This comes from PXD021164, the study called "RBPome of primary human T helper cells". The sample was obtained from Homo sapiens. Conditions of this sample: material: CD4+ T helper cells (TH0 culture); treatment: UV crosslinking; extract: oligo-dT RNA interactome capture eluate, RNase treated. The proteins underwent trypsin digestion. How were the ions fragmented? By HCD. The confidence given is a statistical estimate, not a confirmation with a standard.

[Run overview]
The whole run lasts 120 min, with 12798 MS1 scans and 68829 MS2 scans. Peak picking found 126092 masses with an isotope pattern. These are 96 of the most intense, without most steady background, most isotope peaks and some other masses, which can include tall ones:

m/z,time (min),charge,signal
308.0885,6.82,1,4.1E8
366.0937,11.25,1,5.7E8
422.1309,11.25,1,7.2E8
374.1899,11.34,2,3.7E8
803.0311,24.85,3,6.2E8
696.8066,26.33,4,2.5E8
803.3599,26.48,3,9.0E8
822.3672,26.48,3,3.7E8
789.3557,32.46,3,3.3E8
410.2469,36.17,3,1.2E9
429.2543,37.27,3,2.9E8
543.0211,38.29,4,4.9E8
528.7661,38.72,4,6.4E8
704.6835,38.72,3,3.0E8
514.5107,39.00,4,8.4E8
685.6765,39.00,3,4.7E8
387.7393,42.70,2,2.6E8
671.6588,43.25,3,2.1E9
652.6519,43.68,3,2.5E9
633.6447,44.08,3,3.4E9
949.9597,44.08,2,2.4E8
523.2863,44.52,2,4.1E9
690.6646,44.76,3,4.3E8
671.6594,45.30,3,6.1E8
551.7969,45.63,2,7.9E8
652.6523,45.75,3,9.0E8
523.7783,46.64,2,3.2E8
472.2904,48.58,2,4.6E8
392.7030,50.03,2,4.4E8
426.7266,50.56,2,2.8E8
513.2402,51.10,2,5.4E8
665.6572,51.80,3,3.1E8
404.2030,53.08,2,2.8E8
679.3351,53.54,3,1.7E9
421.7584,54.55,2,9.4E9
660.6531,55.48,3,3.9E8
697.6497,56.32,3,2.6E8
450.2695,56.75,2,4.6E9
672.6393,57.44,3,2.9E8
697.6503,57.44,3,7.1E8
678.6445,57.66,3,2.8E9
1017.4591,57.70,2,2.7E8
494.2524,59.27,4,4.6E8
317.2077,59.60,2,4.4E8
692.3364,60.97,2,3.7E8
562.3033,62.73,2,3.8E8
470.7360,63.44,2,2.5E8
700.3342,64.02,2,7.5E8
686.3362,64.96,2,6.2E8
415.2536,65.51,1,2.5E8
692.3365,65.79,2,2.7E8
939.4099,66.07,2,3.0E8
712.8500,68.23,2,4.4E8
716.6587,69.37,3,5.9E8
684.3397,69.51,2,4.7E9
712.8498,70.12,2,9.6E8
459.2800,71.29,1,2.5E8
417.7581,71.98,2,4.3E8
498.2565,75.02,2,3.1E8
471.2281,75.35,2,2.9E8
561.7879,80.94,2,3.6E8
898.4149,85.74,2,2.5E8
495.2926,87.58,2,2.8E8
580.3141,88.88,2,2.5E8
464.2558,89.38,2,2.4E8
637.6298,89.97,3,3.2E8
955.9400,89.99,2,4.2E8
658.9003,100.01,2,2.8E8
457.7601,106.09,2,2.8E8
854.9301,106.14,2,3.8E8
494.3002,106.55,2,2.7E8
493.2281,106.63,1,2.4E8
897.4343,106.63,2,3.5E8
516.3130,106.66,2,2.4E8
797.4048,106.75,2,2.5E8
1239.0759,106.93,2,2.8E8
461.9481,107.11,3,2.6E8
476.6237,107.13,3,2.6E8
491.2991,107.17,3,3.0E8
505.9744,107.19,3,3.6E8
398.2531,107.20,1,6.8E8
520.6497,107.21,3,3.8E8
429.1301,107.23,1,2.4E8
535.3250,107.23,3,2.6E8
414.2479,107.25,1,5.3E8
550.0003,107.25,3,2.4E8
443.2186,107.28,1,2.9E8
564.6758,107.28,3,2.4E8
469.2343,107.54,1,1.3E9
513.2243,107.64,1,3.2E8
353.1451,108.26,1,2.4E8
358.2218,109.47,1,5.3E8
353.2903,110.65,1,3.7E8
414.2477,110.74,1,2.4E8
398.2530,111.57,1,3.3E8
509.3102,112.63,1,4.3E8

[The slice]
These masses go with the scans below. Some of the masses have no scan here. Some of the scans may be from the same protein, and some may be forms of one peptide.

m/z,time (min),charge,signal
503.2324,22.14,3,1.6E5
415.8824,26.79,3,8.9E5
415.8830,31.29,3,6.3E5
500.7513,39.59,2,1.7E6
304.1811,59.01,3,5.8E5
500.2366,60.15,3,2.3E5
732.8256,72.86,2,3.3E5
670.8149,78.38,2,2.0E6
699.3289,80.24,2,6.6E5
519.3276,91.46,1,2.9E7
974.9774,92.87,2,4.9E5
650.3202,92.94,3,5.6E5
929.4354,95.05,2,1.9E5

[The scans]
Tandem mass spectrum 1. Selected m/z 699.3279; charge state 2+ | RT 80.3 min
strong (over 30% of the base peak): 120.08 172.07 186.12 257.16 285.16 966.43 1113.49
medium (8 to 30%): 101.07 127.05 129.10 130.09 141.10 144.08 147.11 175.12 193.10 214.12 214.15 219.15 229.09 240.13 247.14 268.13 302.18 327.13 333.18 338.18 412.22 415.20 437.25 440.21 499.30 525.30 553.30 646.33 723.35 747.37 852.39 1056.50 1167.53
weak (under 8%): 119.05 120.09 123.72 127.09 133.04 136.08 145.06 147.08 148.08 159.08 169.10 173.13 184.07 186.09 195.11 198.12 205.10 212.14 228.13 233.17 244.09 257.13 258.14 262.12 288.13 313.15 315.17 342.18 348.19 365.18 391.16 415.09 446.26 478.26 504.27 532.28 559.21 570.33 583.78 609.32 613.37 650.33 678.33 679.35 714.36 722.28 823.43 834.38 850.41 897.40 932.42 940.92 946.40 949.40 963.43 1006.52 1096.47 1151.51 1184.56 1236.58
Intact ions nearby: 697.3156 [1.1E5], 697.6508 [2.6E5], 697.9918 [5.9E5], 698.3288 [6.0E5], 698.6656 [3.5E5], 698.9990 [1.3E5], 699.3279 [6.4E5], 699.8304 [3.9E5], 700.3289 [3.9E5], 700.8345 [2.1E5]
Interpretation: (cam)-NLFNEGNDVYR
Probability: 80%
From: Zinc finger CCCH domain-containing protein 7A (ZC3H7A, Q8IWR0), if the peptide is right
Explained peaks:
- immonium F, 120.08
- immonium Y, 136.08
- a1, 144.08
- b1, 172.07
- y1, 175.12
- a2, 257.16
- b2-17, 268.13
- b2, 285.16
- y2, 338.18
- FNE internal, 391.16
- b3-17, 415.20
- y3, 437.25
- y6, 723.35
- y7-18, 834.38
- y7, 852.39
- y8-17, 949.40
- y8, 966.43
- y9-17, 1096.47
- y9, 1113.49

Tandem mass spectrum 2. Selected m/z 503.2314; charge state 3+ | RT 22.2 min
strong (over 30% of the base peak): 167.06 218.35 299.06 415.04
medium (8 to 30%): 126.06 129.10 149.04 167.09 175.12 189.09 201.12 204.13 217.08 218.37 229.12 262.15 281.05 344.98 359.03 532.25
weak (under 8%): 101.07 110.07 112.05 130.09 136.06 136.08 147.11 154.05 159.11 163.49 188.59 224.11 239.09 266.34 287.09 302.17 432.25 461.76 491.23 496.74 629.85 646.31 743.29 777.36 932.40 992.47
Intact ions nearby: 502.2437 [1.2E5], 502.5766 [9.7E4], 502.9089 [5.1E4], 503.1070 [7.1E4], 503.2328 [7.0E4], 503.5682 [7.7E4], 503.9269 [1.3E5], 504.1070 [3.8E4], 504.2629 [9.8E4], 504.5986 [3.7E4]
Interpretation: SEDIASQSNKEN(deam)GK
Probability: 85%
Close rivals: SEDIASQSN(deam)KENGK 10%
Too few site-determining ions to place the modification firmly.
From: Zinc finger CCCH domain-containing protein 7A (ZC3H7A, Q8IWR0)
Explained peaks under the best match:
- immonium Q, 101.07
- y1-18, 129.10
- y1-17, 130.09
- y1, 147.11
- a2, 189.09
- y2, 204.13
- b2, 217.08
- y9^2+, 496.74
- y10^2+, 532.25
- y12^2+, 646.31
- y7, 777.36
- b9, 932.40
- y9, 992.47

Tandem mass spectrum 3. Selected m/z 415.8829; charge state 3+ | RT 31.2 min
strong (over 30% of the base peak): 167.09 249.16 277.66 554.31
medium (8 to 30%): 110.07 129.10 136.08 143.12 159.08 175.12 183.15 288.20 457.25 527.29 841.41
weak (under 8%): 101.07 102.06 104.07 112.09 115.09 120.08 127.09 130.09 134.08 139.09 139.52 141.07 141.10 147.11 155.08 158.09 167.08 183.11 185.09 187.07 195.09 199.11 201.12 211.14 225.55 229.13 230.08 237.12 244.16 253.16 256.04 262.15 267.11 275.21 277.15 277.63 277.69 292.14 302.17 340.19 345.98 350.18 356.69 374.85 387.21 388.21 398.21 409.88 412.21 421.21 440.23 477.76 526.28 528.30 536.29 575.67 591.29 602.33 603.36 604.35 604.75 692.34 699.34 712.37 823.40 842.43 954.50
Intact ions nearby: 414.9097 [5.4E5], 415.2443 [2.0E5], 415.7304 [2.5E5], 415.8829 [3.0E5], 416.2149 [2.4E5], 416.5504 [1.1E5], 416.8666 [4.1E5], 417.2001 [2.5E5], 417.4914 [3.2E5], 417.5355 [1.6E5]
Interpretation: H(cam)PLEGTHELR
Probability: 55%
Close rivals: (cam)-HPLEGTHELR 35%
Too few site-determining ions to place the modification firmly.
From: Zinc finger CCCH domain-containing protein 7A (ZC3H7A, Q8IWR0)
Explained peaks under the best match:
- immonium E, 102.06
- immonium H, 110.07
- immonium R-17, 112.09
- GT-18 internal, 141.07
- y1-17, 158.09
- GT internal, 159.08
- a1, 167.09
- y1, 175.12
- PL-28 internal, 183.15
- EG internal, 187.07
- PL internal, 211.14
- HE internal, 267.11
- y4^2+, 277.66
- y2, 288.20
- b2, 292.14
- PLE internal, 340.19
- y6^2+, 356.69
- b3-18, 387.21
- prec-18^3+, 409.88
- y7-18^2+, 412.21
- y7^2+, 421.21
- y8^2+, 477.76
- y9^2+, 526.28
- y4-18, 536.29
- y4, 554.31
- b5, 591.29
- b6, 692.34
- y6, 712.37
- y7-18, 823.40
- y7, 841.41
- y8, 954.50

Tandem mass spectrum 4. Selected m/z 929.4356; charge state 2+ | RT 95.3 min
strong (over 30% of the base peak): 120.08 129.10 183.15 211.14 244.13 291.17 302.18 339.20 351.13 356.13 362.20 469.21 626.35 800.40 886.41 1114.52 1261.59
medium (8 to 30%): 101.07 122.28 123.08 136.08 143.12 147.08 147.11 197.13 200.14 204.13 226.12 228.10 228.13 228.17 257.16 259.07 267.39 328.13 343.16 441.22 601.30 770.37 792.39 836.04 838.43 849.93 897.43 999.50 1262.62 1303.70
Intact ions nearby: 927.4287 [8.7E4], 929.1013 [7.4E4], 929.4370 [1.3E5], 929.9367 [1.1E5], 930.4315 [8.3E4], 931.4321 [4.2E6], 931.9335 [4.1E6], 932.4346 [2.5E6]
Interpretation: (pyro)-QM(ox)PLQFDLC(cam)NHIASGK
Probability: 99%
From: Zinc finger CCCH domain-containing protein 7A (ZC3H7A, Q8IWR0)
Explained peaks:
- immonium Q, 101.07
- immonium F, 120.08
- y1-18, 129.10
- y1, 147.11
- y2, 204.13
- b2, 259.07
- y3, 291.17
- a3, 328.13
- PLQ internal, 339.20
- b3, 356.13
- y4, 362.20
- a4, 441.22
- b4, 469.21
- PLQFD internal, 601.30
- y14^2+, 800.40
- y8, 886.41
- prec-64^2+, 897.43
- y9, 999.50
- y10, 1114.52
- y11, 1261.59

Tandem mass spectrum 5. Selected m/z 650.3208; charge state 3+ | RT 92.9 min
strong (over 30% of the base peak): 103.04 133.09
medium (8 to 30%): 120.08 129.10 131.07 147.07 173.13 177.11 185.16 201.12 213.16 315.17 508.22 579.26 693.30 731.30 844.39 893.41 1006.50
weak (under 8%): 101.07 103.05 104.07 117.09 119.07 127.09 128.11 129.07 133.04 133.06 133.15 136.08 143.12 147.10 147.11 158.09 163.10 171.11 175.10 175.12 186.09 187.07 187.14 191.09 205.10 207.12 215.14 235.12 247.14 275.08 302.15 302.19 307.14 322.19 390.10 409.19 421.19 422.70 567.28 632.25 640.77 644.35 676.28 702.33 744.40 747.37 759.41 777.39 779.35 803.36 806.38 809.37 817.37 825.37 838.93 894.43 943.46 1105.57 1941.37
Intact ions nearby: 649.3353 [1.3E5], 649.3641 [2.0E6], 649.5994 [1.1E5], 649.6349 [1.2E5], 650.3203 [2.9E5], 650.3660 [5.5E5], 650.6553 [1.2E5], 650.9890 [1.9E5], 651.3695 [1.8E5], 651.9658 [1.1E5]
Interpretation: VLEDC(cam)NIVLSLNASNC(cam)K
Probability: 99%
From: Zinc finger CCCH domain-containing protein 7A (ZC3H7A, Q8IWR0)
Explained peaks:
- y1-18, 129.10
- immonium C(cam), 133.04
- y1, 147.11
- a2, 185.16
- b2, 213.16
- y2, 307.14
- SLN internal, 315.17
- y3, 421.19
- y4, 508.22
- y5, 579.26
- y6-17, 676.28
- y6, 693.30
- b6, 731.30
- y7, 806.38
- b7, 844.39
- y8, 893.41
- b8, 943.46
- y9, 1006.50
- y10, 1105.57

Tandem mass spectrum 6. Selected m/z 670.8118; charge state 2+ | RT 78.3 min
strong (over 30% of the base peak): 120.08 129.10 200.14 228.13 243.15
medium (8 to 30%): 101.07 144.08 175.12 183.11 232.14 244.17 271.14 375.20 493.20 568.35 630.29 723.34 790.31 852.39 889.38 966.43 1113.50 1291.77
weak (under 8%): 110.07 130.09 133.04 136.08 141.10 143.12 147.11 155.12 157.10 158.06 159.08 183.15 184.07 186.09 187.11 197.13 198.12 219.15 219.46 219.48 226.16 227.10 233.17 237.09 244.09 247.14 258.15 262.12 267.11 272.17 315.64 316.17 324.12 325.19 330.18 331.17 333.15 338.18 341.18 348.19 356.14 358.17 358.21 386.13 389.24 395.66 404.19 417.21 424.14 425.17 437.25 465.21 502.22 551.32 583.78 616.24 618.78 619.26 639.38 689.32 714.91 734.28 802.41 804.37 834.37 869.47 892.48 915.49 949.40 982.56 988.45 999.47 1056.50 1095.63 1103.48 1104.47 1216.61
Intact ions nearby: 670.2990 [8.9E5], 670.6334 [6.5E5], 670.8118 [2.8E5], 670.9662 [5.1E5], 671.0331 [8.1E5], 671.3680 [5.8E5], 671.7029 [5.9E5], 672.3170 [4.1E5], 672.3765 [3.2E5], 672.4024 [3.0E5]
Interpretation: NLFNEGNDVYR
Probability: 99%
From: Zinc finger CCCH domain-containing protein 7A (ZC3H7A, Q8IWR0)
Explained peaks:
- immonium F, 120.08
- immonium Y, 136.08
- y1, 175.12
- a2, 200.14
- b2, 228.13
- y2, 338.18
- b3-17, 358.17
- b3, 375.20
- y3, 437.25
- y6, 723.34
- y7-18, 834.37
- y7, 852.39
- y8-17, 949.40
- y8, 966.43
- y9, 1113.50

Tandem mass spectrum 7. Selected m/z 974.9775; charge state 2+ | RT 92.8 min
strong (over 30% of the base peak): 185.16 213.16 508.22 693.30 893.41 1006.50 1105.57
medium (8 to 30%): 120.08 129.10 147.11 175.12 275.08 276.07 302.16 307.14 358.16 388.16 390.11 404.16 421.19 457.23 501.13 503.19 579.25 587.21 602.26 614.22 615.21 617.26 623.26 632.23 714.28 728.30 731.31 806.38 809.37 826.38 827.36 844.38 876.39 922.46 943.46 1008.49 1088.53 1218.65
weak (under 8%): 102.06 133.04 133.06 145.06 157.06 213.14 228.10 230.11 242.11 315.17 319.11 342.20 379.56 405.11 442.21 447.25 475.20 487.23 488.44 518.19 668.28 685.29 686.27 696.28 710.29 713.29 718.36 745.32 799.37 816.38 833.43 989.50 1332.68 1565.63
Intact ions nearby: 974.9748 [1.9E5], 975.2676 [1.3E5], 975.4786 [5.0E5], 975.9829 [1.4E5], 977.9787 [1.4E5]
Same neutral mass as scan 5, at another charge and at about the same time. Recurring here: scan 5's y3, y4, y5, y6, y7, y8, y9 and y10.
Interpretation: VLEDC(cam)NIVLSLNASNC(cam)K
Probability: 99%
From: Zinc finger CCCH domain-containing protein 7A (ZC3H7A, Q8IWR0)
Explained peaks:
- immonium E, 102.06
- y1-18, 129.10
- immonium C(cam), 133.04
- y1, 147.11
- a2, 185.16
- b2, 213.16
- C(cam)N internal, 275.08
- DC(cam) internal, 276.07
- y2, 307.14
- SLN internal, 315.17
- b3, 342.20
- LED internal, 358.16
- C(cam)NI internal, 388.16
- DC(cam)N internal, 390.11
- y3-17, 404.16
- EDC(cam) internal, 405.11
- y3, 421.19
- b4, 457.23
- C(cam)NIV internal, 487.23
- DC(cam)NI internal, 503.19
- y4, 508.22
- LEDC(cam) internal, 518.19
- y5, 579.25
- b5, 617.26
- y6, 693.30
- b6-18, 713.29
- b6-17, 714.28
- b6, 731.31
- y7, 806.38
- b7-18, 826.38
- b7-17, 827.36
- b7, 844.38
- y8-17, 876.39
- y8, 893.41
- b8, 943.46
- y9, 1006.50
- y10-17, 1088.53
- y10, 1105.57
- y11, 1218.65
- y12, 1332.68

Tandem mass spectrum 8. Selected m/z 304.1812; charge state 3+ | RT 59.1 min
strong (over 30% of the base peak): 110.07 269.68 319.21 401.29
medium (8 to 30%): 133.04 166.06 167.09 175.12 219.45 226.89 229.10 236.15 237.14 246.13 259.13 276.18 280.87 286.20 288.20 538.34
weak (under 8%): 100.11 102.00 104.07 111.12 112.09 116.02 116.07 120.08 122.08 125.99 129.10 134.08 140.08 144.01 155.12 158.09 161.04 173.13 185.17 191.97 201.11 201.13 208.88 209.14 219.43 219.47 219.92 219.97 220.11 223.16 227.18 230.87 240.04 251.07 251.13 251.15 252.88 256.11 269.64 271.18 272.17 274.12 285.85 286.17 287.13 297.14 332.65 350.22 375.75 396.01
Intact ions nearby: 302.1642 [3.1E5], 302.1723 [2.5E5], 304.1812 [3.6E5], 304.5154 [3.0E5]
Interpretation: C(cam)LVHILR
Probability: 99%
From: Zinc finger CCCH domain-containing protein 7A (ZC3H7A, Q8IWR0)
Explained peaks:
- immonium H, 110.07
- immonium R-17, 112.09
- a1, 133.04
- y1-17, 158.09
- y1, 175.12
- VH-28 internal, 209.14
- HI-28 internal, 223.16
- IL internal, 227.18
- VH internal, 237.14
- a2, 246.13
- HI internal, 251.15
- b2-18, 256.11
- y4^2+, 269.68
- y2-17, 271.18
- b2, 274.12
- y2, 288.20
- y5^2+, 319.21
- LVH internal, 350.22
- y6^2+, 375.75
- y3, 401.29
- y4, 538.34

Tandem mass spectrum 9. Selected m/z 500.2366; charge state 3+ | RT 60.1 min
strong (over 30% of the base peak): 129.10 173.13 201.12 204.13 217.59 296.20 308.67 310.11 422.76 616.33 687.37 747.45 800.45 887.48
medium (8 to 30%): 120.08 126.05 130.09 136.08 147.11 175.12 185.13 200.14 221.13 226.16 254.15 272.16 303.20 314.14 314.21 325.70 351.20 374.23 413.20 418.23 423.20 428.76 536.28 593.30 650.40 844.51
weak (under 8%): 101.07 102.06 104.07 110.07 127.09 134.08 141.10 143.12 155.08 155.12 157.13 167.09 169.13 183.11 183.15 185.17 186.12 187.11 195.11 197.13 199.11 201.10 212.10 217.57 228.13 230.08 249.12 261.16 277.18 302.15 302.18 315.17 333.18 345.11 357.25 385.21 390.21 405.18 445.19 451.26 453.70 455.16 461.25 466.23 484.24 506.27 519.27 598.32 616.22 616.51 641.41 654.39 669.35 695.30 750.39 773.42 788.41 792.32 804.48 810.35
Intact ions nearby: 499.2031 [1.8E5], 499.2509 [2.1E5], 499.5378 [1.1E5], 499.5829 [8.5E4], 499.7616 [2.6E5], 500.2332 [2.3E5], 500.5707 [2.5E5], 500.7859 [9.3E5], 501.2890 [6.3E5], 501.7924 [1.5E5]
Interpretation: DH(cam)LIGPNDNDFGK
Probability: 40%
Close rivals: (cam)-DHLIGPNDNDFGK 20%; D(cam)HLIGPNDNDFGK 10%
Too few site-determining ions to place the modification firmly.
From: Zinc finger CCCH domain-containing protein 7A (ZC3H7A, Q8IWR0), if the peptide is right
Explained peaks under the best match:
- immonium H, 110.07
- immonium F, 120.08
- y1-18, 129.10
- y1-17, 130.09
- y1, 147.11
- y2-18, 186.12
- y2-17, 187.11
- y2, 204.13
- b3^2+, 212.10
- b2, 310.11
- y3, 351.20
- b3-18, 405.18
- b3, 423.20
- y8-17^2+, 445.19
- y8^2+, 453.70
- y4, 466.23
- b4, 536.28
- b5, 593.30
- y6, 695.30
- y7-17, 792.32

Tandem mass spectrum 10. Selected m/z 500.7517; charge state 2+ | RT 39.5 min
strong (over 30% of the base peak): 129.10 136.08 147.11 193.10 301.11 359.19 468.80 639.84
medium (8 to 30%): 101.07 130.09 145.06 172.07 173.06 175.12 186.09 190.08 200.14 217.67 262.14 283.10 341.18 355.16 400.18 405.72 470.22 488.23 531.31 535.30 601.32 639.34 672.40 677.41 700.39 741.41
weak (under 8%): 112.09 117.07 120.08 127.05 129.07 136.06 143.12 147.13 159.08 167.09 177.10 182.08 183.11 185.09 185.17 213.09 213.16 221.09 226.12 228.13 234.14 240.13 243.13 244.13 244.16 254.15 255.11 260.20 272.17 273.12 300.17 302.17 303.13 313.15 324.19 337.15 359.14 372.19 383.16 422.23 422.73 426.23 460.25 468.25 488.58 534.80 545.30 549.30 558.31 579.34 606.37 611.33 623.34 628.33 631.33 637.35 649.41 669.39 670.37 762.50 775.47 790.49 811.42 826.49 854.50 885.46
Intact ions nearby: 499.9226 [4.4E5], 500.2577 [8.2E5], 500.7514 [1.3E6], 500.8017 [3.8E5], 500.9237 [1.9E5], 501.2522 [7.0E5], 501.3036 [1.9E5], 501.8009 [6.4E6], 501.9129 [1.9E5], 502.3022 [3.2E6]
Interpretation: N(deam)GQVIEPDK
Probability: 99%
From: Zinc finger CCCH domain-containing protein 7A (ZC3H7A, Q8IWR0)
Explained peaks:
- immonium Q, 101.07
- y1-18, 129.10
- y1-17, 130.09
- a2, 145.06
- y1, 147.11
- b2, 173.06
- y2-18, 244.13
- y2, 262.14
- a3, 273.12
- b3-18, 283.10
- b3, 301.11
- y3-18, 341.18
- y3, 359.19
- a4, 372.19
- b4-17, 383.16
- b4, 400.18
- y7-18^2+, 405.72
- y4-18, 470.22
- y4, 488.23
- y5, 601.32
- y6, 700.39
- y7-17, 811.42
- y8, 885.46

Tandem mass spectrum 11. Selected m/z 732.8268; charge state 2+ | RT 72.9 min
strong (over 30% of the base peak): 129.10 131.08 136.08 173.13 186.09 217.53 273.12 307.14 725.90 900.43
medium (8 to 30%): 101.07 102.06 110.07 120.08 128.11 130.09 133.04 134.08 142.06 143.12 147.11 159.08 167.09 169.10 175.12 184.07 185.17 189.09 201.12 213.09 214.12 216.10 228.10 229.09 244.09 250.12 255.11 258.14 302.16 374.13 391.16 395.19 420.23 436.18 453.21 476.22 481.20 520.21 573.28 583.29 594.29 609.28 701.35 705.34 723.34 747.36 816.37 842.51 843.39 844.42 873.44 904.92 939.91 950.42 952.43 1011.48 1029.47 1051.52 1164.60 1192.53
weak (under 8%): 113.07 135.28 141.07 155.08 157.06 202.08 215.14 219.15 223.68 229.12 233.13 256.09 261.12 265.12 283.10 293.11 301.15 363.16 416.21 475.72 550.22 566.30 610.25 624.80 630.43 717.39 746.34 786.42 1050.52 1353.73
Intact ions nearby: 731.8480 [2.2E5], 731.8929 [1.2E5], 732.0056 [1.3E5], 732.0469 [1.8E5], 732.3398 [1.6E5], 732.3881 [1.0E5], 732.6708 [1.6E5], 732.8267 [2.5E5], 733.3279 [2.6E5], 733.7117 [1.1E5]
Interpretation: (cam)-TNYEGPYYIC(cam)K
Probability: 85%
From: Zinc finger CCCH domain-containing protein 7A (ZC3H7A, Q8IWR0)
Explained peaks:
- immonium E, 102.06
- y1-18, 129.10
- y1-17, 130.09
- a1, 131.08
- immonium C(cam), 133.04
- immonium Y, 136.08
- y1, 147.11
- b1, 159.08
- b2-18, 255.11
- b2-17, 256.09
- b2, 273.12
- y2, 307.14
- y3, 420.23
- b3, 436.18
- y4, 583.29
- y7, 900.43
- y8, 1029.47
- y9, 1192.53

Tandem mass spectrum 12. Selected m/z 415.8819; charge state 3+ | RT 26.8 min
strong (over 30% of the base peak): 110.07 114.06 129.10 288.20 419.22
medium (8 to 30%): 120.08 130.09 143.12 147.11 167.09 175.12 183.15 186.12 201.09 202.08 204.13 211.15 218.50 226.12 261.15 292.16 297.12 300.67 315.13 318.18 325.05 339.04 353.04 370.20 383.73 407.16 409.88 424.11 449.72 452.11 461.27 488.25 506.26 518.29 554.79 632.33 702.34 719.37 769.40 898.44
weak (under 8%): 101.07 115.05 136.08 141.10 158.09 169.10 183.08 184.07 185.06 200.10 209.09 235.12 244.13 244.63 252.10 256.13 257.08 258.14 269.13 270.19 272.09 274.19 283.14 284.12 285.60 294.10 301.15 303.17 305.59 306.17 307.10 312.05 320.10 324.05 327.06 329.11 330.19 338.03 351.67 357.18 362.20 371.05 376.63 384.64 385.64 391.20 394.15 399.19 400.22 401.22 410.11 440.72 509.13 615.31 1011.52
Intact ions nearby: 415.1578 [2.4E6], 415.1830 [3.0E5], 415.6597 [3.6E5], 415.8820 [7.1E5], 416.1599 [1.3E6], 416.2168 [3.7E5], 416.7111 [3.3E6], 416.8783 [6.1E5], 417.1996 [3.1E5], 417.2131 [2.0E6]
Interpretation: HPLEGTH(cam)ELR
Probability: 70%
From: Zinc finger CCCH domain-containing protein 7A (ZC3H7A, Q8IWR0), if the peptide is right
Explained peaks:
- immonium H, 110.07
- y1-17, 158.09
- y1, 175.12
- b2, 235.12
- y2-18, 270.19
- y2, 288.20
- y4^2+, 306.17
- b3-18, 330.19
- y9^3+, 370.20
- y3-17, 400.22
- prec-18^3+, 409.88
- y7-18^2+, 440.72
- y7^2+, 449.72
- y8^2+, 506.26
- y9^2+, 554.79
- y6, 769.40
- y7, 898.44
- y8, 1011.52

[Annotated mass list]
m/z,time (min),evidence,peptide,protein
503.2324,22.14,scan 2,SEDIASQSNKEN(deam)GK (site uncertain),ZC3H7A
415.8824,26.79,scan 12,HPLEGTH(cam)ELR (uncertain),"ZC3H7A, if the peptide is right"
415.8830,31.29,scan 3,H(cam)PLEGTHELR (site uncertain),ZC3H7A
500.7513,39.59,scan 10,N(deam)GQVIEPDK,ZC3H7A
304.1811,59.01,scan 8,C(cam)LVHILR,ZC3H7A
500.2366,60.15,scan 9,DH(cam)LIGPNDNDFGK (only a guess),"ZC3H7A, if the peptide is right"
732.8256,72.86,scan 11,(cam)-TNYEGPYYIC(cam)K,ZC3H7A
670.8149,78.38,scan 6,NLFNEGNDVYR,ZC3H7A
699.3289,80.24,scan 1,(cam)-NLFNEGNDVYR (uncertain),"ZC3H7A, if the peptide is right"
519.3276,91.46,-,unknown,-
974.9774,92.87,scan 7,VLEDC(cam)NIVLSLNASNC(cam)K,ZC3H7A
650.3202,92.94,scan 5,VLEDC(cam)NIVLSLNASNC(cam)K,ZC3H7A
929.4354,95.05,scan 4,(pyro)-QM(ox)PLQFDLC(cam)NHIASGK,ZC3H7A

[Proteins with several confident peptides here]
- Scans 2, 3, 4, 5, 6, 7, 8, 10 and 11: 8 peptides of Zinc finger CCCH domain-containing protein 7A (ZC3H7A, Q8IWR0). These scans cover residues 45-55, 108-124, 434-443, 497-507, 608-614, 718-726, 767-782 and 829-842 of its 971 residues. Scans 1, 9 and 12 may belong here too.